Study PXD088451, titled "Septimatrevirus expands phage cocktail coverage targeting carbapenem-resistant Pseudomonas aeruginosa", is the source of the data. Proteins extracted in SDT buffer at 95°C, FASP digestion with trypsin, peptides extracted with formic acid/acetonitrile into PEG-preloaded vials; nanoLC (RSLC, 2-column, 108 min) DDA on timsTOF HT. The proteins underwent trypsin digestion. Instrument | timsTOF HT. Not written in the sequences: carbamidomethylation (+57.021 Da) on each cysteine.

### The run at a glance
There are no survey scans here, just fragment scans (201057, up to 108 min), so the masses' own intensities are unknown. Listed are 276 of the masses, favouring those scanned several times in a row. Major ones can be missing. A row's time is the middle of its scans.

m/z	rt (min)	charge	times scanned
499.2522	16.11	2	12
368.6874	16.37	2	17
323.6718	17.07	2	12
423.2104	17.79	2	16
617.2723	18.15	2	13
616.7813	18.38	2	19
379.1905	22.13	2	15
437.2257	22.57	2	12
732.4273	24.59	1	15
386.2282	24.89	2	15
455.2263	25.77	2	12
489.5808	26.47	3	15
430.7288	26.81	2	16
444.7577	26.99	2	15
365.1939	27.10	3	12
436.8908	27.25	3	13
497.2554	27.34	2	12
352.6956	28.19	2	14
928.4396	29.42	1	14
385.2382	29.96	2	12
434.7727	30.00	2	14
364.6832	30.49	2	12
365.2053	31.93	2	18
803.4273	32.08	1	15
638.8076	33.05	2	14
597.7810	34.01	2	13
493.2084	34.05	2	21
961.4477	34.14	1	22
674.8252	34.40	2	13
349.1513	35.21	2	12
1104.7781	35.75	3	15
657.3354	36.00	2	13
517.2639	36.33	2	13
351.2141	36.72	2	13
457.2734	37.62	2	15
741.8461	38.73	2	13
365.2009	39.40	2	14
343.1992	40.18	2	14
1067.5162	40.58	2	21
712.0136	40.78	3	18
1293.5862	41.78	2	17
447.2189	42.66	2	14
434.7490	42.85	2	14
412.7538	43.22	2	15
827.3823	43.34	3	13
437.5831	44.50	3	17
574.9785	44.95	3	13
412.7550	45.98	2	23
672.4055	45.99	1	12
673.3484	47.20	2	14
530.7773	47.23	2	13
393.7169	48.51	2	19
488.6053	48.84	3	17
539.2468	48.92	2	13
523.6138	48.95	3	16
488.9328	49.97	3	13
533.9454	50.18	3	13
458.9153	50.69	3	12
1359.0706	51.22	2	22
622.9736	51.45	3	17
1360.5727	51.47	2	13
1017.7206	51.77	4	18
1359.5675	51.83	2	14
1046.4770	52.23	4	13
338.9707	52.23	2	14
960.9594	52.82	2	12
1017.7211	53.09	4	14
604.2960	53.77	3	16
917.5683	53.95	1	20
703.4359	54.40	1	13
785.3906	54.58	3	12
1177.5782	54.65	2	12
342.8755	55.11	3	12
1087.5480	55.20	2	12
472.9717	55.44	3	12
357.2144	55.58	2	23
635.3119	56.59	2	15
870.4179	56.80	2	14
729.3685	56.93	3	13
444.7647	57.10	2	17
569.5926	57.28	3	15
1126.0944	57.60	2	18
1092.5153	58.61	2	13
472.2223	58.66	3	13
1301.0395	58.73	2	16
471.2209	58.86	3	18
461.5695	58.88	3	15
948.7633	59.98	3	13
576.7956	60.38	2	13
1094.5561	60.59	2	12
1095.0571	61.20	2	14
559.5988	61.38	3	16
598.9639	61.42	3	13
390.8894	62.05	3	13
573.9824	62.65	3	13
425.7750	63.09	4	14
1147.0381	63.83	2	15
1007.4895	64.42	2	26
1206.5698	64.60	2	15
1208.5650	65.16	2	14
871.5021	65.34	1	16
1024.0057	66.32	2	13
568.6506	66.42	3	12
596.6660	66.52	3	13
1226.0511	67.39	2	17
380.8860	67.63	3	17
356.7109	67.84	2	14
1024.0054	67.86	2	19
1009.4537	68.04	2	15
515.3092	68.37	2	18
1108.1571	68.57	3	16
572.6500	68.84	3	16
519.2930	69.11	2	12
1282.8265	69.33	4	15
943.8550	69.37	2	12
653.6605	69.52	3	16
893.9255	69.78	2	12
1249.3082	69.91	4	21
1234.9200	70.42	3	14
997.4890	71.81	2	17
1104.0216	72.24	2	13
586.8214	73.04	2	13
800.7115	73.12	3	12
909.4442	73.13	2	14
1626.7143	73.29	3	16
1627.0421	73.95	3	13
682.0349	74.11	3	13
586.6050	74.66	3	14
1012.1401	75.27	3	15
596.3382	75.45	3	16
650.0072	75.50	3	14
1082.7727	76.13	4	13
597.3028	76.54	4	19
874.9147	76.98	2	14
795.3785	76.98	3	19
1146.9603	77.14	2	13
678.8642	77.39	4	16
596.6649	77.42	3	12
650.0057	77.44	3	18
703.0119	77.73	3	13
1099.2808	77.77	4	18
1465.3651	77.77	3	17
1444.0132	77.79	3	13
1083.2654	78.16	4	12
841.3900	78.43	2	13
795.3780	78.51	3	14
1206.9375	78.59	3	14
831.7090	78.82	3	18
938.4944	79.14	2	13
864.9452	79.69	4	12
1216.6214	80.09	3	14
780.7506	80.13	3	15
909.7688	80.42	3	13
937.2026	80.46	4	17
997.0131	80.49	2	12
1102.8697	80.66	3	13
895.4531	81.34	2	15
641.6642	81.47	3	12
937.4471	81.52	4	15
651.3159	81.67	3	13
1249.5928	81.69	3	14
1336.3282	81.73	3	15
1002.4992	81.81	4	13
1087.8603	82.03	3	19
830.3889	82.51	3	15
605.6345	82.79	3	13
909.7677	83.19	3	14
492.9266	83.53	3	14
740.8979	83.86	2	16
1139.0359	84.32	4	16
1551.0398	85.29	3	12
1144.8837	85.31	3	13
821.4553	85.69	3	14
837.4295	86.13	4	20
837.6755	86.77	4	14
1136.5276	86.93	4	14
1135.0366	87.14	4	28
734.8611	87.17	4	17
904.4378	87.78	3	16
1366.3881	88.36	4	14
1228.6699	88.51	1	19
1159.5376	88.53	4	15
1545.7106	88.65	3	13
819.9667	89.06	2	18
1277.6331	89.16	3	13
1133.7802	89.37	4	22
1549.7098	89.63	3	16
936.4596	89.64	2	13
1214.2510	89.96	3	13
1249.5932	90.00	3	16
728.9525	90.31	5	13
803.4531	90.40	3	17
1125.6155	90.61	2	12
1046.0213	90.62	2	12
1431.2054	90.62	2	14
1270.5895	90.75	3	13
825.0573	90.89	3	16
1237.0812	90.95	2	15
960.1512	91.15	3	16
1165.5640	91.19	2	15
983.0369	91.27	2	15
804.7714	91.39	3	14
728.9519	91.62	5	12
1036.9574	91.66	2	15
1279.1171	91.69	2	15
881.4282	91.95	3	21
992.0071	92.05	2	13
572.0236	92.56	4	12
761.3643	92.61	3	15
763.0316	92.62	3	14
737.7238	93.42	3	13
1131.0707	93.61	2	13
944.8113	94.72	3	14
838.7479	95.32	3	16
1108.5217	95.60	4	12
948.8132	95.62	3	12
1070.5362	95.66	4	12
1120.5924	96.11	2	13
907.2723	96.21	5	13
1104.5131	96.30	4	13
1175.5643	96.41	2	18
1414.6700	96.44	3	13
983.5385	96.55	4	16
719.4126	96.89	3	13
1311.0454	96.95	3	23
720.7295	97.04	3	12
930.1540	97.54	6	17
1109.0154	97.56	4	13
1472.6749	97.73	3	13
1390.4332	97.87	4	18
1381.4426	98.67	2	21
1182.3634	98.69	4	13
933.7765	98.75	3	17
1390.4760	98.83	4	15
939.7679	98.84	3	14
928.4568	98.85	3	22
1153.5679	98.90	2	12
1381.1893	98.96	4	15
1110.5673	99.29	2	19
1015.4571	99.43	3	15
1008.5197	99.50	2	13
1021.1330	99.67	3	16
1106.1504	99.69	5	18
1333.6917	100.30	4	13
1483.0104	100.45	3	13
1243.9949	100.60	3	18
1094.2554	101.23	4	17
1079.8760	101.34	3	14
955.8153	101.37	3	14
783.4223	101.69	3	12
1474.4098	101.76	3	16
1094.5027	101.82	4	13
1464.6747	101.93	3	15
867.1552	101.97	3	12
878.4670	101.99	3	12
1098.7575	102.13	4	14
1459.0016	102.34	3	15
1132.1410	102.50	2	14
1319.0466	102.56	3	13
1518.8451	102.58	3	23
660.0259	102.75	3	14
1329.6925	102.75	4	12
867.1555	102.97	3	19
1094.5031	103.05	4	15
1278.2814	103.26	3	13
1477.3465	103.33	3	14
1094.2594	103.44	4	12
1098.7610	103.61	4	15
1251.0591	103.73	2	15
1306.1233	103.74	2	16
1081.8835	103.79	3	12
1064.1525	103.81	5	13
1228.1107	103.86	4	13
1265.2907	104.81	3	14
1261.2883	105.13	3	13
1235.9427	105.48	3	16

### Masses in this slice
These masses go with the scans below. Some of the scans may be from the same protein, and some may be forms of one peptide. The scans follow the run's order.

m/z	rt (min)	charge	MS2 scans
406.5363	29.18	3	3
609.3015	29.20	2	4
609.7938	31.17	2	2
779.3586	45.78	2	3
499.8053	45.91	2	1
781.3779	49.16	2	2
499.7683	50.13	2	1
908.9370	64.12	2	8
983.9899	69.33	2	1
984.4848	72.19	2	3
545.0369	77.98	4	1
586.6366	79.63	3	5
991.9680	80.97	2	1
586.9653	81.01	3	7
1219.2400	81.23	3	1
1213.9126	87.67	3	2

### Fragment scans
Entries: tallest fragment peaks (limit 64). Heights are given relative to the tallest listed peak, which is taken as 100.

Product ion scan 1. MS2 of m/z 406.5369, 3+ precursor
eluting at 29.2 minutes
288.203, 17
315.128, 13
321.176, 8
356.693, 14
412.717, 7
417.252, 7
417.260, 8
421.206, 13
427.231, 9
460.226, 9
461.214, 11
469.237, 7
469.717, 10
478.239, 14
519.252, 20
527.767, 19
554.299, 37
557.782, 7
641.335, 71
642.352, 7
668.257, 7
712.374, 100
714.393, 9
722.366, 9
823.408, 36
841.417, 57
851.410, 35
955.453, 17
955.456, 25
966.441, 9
Interpreted peaks:
ion	m/z
y2 +LR	288.203
y3 +E	417.252
y4 +H	554.299
y5 +S	641.335
y5(2+)	321.176
y6 +A	712.374
y6(2+)	356.693
y7 +E	841.417
y7(2+)	421.206
y8 +N	955.456
y8(2+)	478.239
y9(2+) +V	527.767
y7-H2O	823.408
y8-H2O(2+)	469.237
y8-NH3(2+)	469.717
y9-NH3(2+)	519.252
int NEA	315.128
Proposed sequence: YVNEASHELR, probability 99%

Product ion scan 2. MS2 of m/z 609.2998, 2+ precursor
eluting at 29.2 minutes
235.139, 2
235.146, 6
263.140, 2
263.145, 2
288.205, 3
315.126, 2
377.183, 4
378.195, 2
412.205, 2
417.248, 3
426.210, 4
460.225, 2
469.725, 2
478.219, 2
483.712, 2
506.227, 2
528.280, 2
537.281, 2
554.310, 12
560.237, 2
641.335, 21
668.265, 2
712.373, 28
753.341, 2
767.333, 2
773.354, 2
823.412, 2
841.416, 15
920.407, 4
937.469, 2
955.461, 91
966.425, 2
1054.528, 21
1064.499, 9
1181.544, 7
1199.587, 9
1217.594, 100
Same neutral mass as scan 1, at another charge and at about the same time. Shared peaks include that scan's y2, y3, y4, y5, y6, y7 and y8.
Interpreted peaks:
ion	m/z
y2 +LR	288.205
y3 +E	417.248
y4 +H	554.310
y5 +S	641.335
y6 +A	712.373
y7 +E	841.416
y8 +N	955.461
y9 +V	1054.528
b2 +YV	263.140
b3 +N	377.183
b4 +E	506.227
y4-NH3	537.281
y7-H2O	823.412
y7-H2O(2+)	412.205
y8-NH3(2+)	469.725
b5-NH3	560.237
a2	235.146
parent	1217.594
Proposed sequence: YVNEASHELR, probability 99%

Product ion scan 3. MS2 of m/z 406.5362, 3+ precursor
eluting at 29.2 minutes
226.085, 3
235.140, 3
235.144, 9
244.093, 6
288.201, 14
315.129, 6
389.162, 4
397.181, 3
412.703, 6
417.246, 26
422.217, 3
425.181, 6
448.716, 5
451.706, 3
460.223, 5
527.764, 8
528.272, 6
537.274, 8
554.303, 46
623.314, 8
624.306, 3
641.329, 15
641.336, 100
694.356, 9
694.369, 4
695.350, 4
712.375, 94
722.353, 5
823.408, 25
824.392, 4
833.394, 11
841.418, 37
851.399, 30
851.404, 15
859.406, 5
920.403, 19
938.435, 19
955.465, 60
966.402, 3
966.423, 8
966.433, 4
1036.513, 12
The same neutral mass as scan 2, at another charge and at about the same time. Recurring here: that scan's y2, y3, y4, y5, y6, y7 and y8.
Interpreted peaks:
ion	m/z
y2 +LR	288.201
y3 +E	417.246
y4 +H	554.303
y5 +S	641.336
y6 +A	712.375
y7 +E	841.418
y8 +N	955.465
y9(2+) +V	527.764
y4-NH3	537.274
y5-NH3	624.306
y6-H2O	694.369
y6-NH3	695.350
y7-H2O	823.408
y7-NH3	824.392
y7-NH3(2+)	412.703
y8-NH3	938.435
y9-H2O	1036.513
a2	235.144
int NE	244.093
int NEA	315.129
int EASH	425.181
Proposed sequence: YVNEASHELR, probability 99%

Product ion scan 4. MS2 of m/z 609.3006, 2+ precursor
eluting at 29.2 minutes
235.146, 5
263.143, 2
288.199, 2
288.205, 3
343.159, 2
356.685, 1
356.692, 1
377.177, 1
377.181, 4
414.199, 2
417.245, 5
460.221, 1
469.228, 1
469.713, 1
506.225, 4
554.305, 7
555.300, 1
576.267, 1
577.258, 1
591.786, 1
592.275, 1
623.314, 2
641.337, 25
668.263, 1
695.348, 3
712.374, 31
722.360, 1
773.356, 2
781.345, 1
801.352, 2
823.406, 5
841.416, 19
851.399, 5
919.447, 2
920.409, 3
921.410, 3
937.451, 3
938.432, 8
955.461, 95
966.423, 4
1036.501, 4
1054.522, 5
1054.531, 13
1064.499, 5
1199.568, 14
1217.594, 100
The same neutral mass as scan 3, at another charge and at about the same time. Shared peaks include scan 3's y2, y3, y4, y5, y6, y7 and y8.
Interpreted peaks:
ion	m/z
y2 +LR	288.205
y3 +E	417.245
y4 +H	554.305
y5 +S	641.337
y6 +A	712.374
y6(2+)	356.692
y7 +E	841.416
y8 +N	955.461
y9 +V	1054.531
b3 +YVN	377.181
b4 +E	506.225
b5 +A	577.258
b7 +SH	801.352
y6-NH3	695.348
y7-H2O	823.406
y8-H2O	937.451
y8-NH3	938.432
y8-H2O(2+)	469.228
a2	235.146
a7	773.356
parent	1217.594
int VNE	343.159
int VNEA	414.199
Proposed sequence: YVNEASHELR, probability 99%

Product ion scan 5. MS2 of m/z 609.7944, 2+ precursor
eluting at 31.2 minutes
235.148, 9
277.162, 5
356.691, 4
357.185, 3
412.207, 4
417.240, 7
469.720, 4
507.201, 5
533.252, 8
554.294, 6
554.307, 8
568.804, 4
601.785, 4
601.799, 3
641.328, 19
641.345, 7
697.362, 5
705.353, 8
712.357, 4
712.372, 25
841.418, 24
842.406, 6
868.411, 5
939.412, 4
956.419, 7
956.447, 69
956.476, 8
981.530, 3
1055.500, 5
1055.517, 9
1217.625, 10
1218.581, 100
Compared with scan 1, the neutral mass is about 0.99 Da heavier. Shared peaks include scan 1's y4, y5, y6, y6(2+) and y7. Shifted by that mass: scan 1's y8 to 956.447.
Interpreted peaks:
ion	m/z
y3 +ELR	417.240
y4 +H	554.307
y5 +S	641.345
y6 +A	712.372
y6(2+)	356.691
y7 +E	841.418
y8 +N[+0.9840]	956.447
y9 +V	1055.517
y7-H2O(2+)	412.207
y8-NH3	939.412
y8-H2O(2+)	469.720
a2	235.148
parent	1218.581
Proposed sequence: YVN[+0.9840]EASHELR, probability 99%

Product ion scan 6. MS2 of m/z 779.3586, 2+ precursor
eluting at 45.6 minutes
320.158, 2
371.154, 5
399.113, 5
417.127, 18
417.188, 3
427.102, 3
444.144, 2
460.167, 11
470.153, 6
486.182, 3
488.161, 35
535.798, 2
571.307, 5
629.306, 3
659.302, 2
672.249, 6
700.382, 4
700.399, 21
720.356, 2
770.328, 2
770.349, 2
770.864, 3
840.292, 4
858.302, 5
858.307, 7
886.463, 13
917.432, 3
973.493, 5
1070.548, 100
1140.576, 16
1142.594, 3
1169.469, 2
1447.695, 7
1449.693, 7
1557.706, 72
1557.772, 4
Interpreted peaks:
ion	m/z
y6	700.399
y8 +GE	886.463
y9 +S	973.493
y10 +P	1070.548
y11(2+) +A	571.307
b4	417.127
b5 +A	488.161
b7 +PS	672.249
b9 +GE	858.307
b12 +PDV	1169.469
b4-H2O	399.113
b5-H2O	470.153
b9-H2O	840.292
a5	460.167
parent-H2O(2+)	770.349
parent	1557.706
int DAPS	371.154
Proposed sequence: ADDDAPSGEPDVTIR, probability 90%

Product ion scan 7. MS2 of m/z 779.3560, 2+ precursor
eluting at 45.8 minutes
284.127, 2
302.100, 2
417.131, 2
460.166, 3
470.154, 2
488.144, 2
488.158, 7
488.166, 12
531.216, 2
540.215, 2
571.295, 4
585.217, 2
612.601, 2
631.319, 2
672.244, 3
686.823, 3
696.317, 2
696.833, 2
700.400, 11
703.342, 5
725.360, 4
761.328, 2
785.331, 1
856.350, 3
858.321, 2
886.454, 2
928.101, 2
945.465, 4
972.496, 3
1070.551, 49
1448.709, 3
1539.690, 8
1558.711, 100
The same precursor as scan 6 and at about the same time. The peaks in common include scan 6's b4, b5, b7, b9, y6, y8, y10 and y11(2+).
Interpreted peaks:
ion	m/z
y6	700.400
y8 +GE	886.454
y10 +PS	1070.551
y11(2+) +A	571.295
b3 +ADD	302.100
b4 +D	417.131
b5 +A	488.166
b6 +P	585.217
b7 +S	672.244
b9 +GE	858.321
b5-H2O	470.154
a5	460.166
int DAP	284.127
Proposed sequence: ADDDAPSGEPDVTIR, probability 90%

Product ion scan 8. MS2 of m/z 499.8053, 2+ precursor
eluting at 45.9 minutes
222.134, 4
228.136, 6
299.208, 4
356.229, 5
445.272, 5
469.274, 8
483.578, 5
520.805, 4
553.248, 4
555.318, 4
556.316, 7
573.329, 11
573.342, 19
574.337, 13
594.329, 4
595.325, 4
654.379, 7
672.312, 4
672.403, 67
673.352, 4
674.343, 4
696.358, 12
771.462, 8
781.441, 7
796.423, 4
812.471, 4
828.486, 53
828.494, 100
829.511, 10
Interpreted peaks:
ion	m/z
y4	445.272
y5 +Q	573.342
y6 +V	672.403
y7 +V	771.462
y8 +G	828.494
b3 +AVG	228.136
y5-NH3	556.316
Proposed sequence: AVGVVQNLAK, probability 99%

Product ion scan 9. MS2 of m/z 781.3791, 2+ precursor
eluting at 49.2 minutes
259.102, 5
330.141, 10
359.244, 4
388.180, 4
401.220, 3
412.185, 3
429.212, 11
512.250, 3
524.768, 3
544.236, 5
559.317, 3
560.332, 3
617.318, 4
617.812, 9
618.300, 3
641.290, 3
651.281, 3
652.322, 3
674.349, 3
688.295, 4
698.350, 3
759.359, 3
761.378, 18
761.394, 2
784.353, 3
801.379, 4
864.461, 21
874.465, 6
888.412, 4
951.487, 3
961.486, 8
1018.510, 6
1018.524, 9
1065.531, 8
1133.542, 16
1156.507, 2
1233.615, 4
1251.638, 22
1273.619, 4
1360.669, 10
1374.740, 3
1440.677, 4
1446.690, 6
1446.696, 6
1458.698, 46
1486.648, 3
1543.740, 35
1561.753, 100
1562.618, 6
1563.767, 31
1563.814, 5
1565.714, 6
Interpreted peaks:
ion	m/z
y3 +ALR	359.244
y5 +EA	559.317
y6 +D	674.349
y7 +S	761.378
y8 +L	874.465
y9 +S	961.486
y10 +G	1018.510
y11 +D	1133.542
y13(2+) +AV	652.322
y14 +G	1360.669
b3 +NSG	259.102
b4 +A	330.141
b5 +V	429.212
b6 +D	544.236
b8 +GS	688.295
b9 +L	801.379
b10 +S	888.412
b5-NH3	412.185
b9-NH3	784.353
parent	1561.753
Proposed sequence: NSGAVDGSLSDEAALR, probability 99%

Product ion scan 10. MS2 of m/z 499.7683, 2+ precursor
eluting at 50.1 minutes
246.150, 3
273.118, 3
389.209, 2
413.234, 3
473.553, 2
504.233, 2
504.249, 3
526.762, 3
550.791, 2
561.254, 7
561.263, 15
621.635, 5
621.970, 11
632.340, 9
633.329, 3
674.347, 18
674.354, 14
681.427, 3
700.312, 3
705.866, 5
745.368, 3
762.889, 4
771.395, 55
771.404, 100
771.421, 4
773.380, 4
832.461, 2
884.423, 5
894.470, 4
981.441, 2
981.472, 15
Interpreted peaks:
ion	m/z
y3 +VDR	389.209
y4 +D	504.249
y5 +G	561.263
y6 +L	674.347
y7 +P	771.395
y2-NH3	273.118
Proposed sequence: NLPLGDVDR, probability 95%

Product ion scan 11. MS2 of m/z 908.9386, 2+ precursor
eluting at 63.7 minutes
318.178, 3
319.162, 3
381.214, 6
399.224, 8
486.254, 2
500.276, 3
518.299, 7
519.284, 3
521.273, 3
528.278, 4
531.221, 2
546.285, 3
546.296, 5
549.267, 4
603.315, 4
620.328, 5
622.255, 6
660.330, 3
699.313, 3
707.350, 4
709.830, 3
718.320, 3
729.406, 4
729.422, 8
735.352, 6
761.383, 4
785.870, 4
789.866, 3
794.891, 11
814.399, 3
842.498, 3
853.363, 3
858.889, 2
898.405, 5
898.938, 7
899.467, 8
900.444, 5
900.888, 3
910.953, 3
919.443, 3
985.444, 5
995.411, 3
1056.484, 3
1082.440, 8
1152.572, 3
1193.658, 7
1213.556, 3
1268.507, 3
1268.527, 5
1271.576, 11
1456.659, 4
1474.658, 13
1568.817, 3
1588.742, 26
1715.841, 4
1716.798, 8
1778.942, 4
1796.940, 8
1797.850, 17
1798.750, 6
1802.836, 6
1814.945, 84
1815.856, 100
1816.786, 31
Interpreted peaks:
ion	m/z
y3 +N[+0.9840]GK	319.162
y6 +STL	620.328
y7 +D	735.352
y8 +Y	898.405
y9 +S	985.444
y10 +A	1056.484
y13 +GGT	1271.576
y14(2+) +F	709.830
y16 +IG	1588.742
y16(2+)	794.891
b4	399.224
b5 +F	546.296
b6 +G	603.315
b7 +G	660.330
b8 +T	761.383
b10 +AS	919.443
y7-NH3	718.320
y16-H2O(2+)	785.870
b4-H2O	381.214
b5-H2O	528.278
b9-H2O	814.399
a5	518.299
Proposed sequence: EVIGFGGTASYDSTLN[+0.9840]GK, probability 90%

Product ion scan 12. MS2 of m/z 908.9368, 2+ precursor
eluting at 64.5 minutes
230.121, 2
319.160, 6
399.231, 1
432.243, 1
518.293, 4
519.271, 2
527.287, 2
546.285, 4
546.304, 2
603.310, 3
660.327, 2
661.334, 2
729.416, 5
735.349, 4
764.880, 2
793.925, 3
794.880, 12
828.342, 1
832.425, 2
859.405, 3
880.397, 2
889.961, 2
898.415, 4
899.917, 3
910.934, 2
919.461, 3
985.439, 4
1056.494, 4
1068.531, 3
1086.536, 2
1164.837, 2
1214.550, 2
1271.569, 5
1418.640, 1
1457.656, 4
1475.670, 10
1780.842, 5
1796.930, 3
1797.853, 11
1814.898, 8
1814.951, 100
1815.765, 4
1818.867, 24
Same precursor as scan 11. The peaks in common include scan 11's b10, y3, y7, y8, y9, y10, y13 and y16(2+).
Interpreted peaks:
ion	m/z
y3 +N[+0.9840]GK	319.160
y4 +L	432.243
y7 +DST	735.349
y8 +Y	898.415
y9 +S	985.439
y10 +A	1056.494
y12 +GT	1214.550
y13 +G	1271.569
y14 +F	1418.640
y15 +G	1475.670
y16(2+) +I	794.880
b4	399.231
b5 +F	546.285
b6 +G	603.310
b7 +G	660.327
b9 +TA	832.425
b10 +S	919.461
y8-H2O	880.397
y15-H2O	1457.656
a5	518.293
parent-H2O(2+)	899.917
Proposed sequence: EVIGFGGTASYDSTLN[+0.9840]GK, probability 95%

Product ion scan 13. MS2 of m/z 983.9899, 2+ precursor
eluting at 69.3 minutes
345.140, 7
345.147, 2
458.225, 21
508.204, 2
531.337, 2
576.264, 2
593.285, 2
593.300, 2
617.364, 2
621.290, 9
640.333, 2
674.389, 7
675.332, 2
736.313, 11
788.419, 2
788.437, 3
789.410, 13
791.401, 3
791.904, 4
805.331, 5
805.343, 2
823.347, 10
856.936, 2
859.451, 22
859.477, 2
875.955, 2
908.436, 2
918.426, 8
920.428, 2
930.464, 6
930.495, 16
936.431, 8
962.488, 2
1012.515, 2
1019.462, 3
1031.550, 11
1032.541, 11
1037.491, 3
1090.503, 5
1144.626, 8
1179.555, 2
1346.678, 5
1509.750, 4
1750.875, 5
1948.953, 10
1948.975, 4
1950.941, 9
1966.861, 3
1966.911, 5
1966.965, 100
Interpreted peaks:
ion	m/z
y5	617.364
y6 +G	674.389
y7 +N	788.419
y8 +A	859.451
y9 +A	930.495
y10 +T	1031.550
y11 +I	1144.626
y13 +DS	1346.678
y14 +Y	1509.750
y16 +QI	1750.875
y16(2+)	875.955
b3 +TDQ	345.140
b4 +I	458.225
b5 +Y	621.290
b6 +D	736.313
b7 +S	823.347
b8 +I	936.431
b9 +T	1037.491
b11 +AA	1179.555
b7-H2O	805.331
b8-H2O	918.426
b9-H2O	1019.462
b10-H2O	1090.503
a8	908.436
parent	1966.965
Proposed sequence: TDQIYDSITAANGSLIER, probability 99%

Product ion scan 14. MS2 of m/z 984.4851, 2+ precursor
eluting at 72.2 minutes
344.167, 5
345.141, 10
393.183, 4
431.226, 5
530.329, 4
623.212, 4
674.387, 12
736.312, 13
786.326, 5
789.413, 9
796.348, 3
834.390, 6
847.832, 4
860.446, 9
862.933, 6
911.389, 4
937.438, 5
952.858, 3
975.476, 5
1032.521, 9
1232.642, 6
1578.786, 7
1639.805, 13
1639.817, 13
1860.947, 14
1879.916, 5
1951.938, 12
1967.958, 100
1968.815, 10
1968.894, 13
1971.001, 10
Relative to scan 13, the neutral mass is about 0.99 Da heavier. Recurring here: scan 13's b3, b6 and y6. Moved by the same mass: that scan's y7 to 789.413, y8 to 860.446, y10 to 1032.521.
Interpreted peaks:
ion	m/z
y4	530.329
y6 +GS	674.387
y7 +N[+0.9840]	789.413
y8 +A	860.446
y10 +TA	1032.521
y12 +SI	1232.642
b3 +TDQ	345.141
b6 +IYD	736.312
parent-H2O(2+)	975.476
parent	1967.958
Proposed sequence: TDQIYDSITAAN[+0.9840]GSLIER, probability 90%

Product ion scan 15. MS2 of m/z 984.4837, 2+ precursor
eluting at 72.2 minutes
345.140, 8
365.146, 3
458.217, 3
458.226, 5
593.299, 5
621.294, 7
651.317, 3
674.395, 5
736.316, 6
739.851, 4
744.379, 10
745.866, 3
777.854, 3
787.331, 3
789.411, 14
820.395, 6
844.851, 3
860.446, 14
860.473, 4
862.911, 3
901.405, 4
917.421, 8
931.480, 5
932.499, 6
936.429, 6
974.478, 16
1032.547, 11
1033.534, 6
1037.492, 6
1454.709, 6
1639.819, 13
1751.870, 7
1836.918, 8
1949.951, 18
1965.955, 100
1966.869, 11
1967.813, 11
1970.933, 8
The same precursor as scan 14 and at about the same time. The peaks in common include that scan's b3, b6, y6, y7 and y8.
Interpreted peaks:
ion	m/z
y6	674.395
y7 +N[+0.9840]	789.411
y8 +A	860.446
y9 +A	931.480
y10 +T	1032.547
y16	1751.870
b3 +TDQ	345.140
b4 +I	458.226
b5 +Y	621.294
b6 +D	736.316
b8 +SI	936.429
b9 +T	1037.492
Proposed sequence: TDQIYDSITAAN[+0.9840]GSLIER, probability 98%

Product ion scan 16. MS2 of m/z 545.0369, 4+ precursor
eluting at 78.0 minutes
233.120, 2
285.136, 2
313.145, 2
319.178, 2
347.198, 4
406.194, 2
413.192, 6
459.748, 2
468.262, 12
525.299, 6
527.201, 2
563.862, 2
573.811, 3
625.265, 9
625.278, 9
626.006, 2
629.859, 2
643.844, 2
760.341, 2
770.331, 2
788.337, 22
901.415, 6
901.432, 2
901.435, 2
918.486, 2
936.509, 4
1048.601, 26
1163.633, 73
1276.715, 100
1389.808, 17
Interpreted peaks:
ion	m/z
y6(2+)	347.198
y8(2+) +LE	468.262
y9 +L	1048.601
y10 +D	1163.633
y11 +L	1276.715
y12 +I	1389.808
b2 +FH	285.136
b3 +Q	413.192
b5 +PD	625.278
b5(2+)	313.145
b6 +Y	788.337
b7 +I	901.415
y8-NH3	918.486
y8-NH3(2+)	459.748
y10-NH3(2+)	573.811
y11-H2O(2+)	629.859
b6-H2O	770.331
a6	760.341
Proposed sequence: FHQPDYILDLLEARPHGR, probability 99%

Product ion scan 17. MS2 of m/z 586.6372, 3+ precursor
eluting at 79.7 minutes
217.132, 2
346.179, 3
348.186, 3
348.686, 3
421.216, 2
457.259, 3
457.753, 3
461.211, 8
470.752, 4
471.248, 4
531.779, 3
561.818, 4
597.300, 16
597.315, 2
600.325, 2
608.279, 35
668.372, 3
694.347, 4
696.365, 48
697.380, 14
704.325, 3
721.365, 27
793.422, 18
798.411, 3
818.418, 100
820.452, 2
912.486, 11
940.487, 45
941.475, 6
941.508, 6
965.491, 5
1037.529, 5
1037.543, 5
Interpreted peaks:
ion	m/z
y3 +NGR	346.179
y4 +D	461.211
y5 +F	608.279
y6 +L	721.365
y7 +P	818.418
y8 +F	965.491
y9(2+) +P	531.779
b5	597.300
b6 +V	696.365
b6(2+)	348.686
b7 +P	793.422
b8 +F	940.487
b8(2+)	470.752
b9 +P	1037.543
y6-NH3	704.325
a6	668.372
Proposed sequence: LDRPDVPFPLFDNGR, probability 99%

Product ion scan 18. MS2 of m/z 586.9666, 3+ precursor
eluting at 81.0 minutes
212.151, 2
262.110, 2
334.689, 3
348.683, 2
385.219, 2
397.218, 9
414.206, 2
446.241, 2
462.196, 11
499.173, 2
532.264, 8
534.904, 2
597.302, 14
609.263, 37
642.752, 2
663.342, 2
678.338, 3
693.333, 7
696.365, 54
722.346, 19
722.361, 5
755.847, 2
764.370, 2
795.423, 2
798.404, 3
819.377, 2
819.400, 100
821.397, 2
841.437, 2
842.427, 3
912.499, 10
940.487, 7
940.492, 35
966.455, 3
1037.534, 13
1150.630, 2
Against scan 17, this peptide measures about 0.99 Da heavier. Shared peaks include scan 17's b5, b6, b6(2+), b8 and b9. Moved by the same mass, divided by the ion's charge: that scan's y4 to 462.196, y5 to 609.263, y6 to 722.346, y7 to 819.400, y9(2+) to 532.264.
Interpreted peaks:
ion	m/z
y4	462.196
y5 +F	609.263
y6 +L	722.346
y7 +P	819.400
y8 +F	966.455
y9(2+) +P	532.264
b3 +LDR	385.219
b5 +PD	597.302
b6 +V	696.365
b6(2+)	348.683
b7(2+) +P	397.218
b8 +F	940.487
b9 +P	1037.534
b10 +L	1150.630
b13(2+) +FDN[+0.9840]	764.370
a8	912.499
Proposed sequence: LDRPDVPFPLFDN[+0.9840]GR, probability 95%

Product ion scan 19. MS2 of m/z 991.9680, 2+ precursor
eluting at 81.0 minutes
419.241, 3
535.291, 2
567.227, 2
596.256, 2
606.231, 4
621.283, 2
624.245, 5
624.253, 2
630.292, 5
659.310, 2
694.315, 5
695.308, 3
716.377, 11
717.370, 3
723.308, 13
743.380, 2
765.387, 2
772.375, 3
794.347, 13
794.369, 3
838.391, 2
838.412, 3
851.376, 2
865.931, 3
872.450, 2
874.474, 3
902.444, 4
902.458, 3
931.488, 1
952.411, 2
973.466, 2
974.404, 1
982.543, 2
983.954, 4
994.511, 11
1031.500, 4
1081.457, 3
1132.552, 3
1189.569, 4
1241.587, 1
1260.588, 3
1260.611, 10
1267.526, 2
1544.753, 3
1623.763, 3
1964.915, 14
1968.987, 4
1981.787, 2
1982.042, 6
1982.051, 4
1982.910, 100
Interpreted peaks:
ion	m/z
y3 +MLR	419.241
y6 +PAE	716.377
y7 +W	902.458
y8 +E	1031.500
y9 +T	1132.552
y10 +G	1189.569
y11 +A	1260.611
y15	1544.753
y16(2+) +M	838.391
b6	567.227
b7 +G	624.245
b8 +V	723.308
b9 +A	794.347
b10 +G	851.376
b11 +T	952.411
b12 +E	1081.457
b13 +W	1267.526
b7-H2O	606.231
parent	1982.910
Proposed sequence: SGYMGAGVAGTEWPAEMLR, probability 99%

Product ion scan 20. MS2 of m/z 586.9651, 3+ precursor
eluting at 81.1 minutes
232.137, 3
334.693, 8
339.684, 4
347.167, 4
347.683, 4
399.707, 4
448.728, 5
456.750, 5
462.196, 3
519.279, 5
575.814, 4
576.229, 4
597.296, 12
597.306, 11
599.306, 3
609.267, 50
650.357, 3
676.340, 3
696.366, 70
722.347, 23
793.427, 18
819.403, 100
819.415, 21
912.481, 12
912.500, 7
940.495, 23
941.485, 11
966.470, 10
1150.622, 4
Same precursor as scan 18 and at about the same time. The peaks in common include scan 18's b6, b8, b10, y4, y5, y6, y7 and y8.
Interpreted peaks:
ion	m/z
y2 +GR	232.137
y3 +N[+0.9840]	347.167
y4 +D	462.196
y5 +F	609.267
y6 +L	722.347
y7 +P	819.403
y8 +F	966.470
b5	597.296
b6 +V	696.366
b7 +P	793.427
b8 +F	940.495
b9(2+) +P	519.279
b10 +L	1150.622
b10(2+)	575.814
b6-H2O(2+)	339.684
a8	912.500
Proposed sequence: LDRPDVPFPLFDN[+0.9840]GR, probability 98%

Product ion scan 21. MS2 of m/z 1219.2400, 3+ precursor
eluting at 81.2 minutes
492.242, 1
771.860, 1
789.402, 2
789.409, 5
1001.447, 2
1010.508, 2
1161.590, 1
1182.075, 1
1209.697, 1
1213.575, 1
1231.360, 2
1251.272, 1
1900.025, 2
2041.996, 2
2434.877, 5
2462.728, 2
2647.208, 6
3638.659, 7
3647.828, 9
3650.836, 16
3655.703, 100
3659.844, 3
Interpreted peaks:
ion	m/z
y4	492.242
y7 +PIS	789.409
y20	2041.996
y23(2+) +ASY	1182.075
b18(2+)	1001.447
b25	2647.208
parent-NH3(3+)	1213.575
parent	3655.703
Proposed sequence: KTDYDELDVDVASYSVNSLGAGM[+15.9949]SIGYPISETSR, probability 60%

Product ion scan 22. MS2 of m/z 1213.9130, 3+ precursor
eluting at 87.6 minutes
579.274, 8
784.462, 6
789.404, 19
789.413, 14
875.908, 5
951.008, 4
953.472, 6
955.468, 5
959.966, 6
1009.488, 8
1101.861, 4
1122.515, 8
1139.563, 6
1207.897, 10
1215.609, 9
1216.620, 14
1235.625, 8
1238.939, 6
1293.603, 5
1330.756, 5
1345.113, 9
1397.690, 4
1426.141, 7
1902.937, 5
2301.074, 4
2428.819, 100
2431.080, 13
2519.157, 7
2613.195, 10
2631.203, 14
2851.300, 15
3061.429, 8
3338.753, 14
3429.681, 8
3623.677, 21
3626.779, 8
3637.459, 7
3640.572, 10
Interpreted peaks:
ion	m/z
y5	579.274
y7 +PI	789.413
y9 +GY	1009.488
y13	1397.690
b11	1293.603
b23	2431.080
b25 +SI	2631.203
b27 +GY	2851.300
b27(2+)	1426.141
b29 +PI	3061.429
b25-H2O	2613.195
parent-H2O(3+)	1207.897
Proposed sequence: KTDYDELDVDVASYSVNSLGAGMSIGYPISETSR, probability 60%

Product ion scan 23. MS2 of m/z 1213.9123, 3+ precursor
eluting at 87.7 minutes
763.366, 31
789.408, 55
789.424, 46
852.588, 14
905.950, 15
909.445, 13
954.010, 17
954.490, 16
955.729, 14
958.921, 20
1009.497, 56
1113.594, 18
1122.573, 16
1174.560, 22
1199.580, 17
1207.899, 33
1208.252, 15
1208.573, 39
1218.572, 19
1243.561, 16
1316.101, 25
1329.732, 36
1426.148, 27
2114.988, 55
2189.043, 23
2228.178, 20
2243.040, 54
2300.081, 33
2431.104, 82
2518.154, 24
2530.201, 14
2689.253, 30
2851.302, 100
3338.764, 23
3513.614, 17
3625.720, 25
Interpreted peaks:
ion	m/z
y7	789.408
y9 +GY	1009.497
y10 +I	1122.573
y15(2+)	763.366
y21	2189.043
b19	2114.988
b21 +GA	2243.040
b22 +G	2300.081
b23 +M	2431.104
b24 +S	2518.154
b25(2+) +I	1316.101
b27 +GY	2851.302
b27(2+)	1426.148
parent-H2O(3+)	1207.899
parent-NH3(3+)	1208.252
Proposed sequence: KTDYDELDVDVASYSVNSLGAGMSIGYPISETSR, probability 60%

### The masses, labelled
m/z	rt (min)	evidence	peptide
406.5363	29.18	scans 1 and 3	YVNEASHELR
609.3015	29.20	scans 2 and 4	YVNEASHELR
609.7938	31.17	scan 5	YVN[+0.9840]EASHELR
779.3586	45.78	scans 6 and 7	ADDDAPSGEPDVTIR
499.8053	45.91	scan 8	AVGVVQNLAK
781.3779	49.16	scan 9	NSGAVDGSLSDEAALR
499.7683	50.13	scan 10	NLPLGDVDR
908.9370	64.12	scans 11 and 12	EVIGFGGTASYDSTLN[+0.9840]GK
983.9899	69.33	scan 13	TDQIYDSITAANGSLIER
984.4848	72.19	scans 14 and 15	TDQIYDSITAAN[+0.9840]GSLIER
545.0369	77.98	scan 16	FHQPDYILDLLEARPHGR
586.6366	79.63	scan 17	LDRPDVPFPLFDNGR
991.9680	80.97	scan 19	SGYMGAGVAGTEWPAEMLR
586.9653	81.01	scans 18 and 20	LDRPDVPFPLFDN[+0.9840]GR
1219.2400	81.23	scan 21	KTDYDELDVDVASYSVNSLGAGM[+15.9949]SIGYPISETSR (uncertain)
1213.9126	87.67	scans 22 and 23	KTDYDELDVDVASYSVNSLGAGMSIGYPISETSR (uncertain)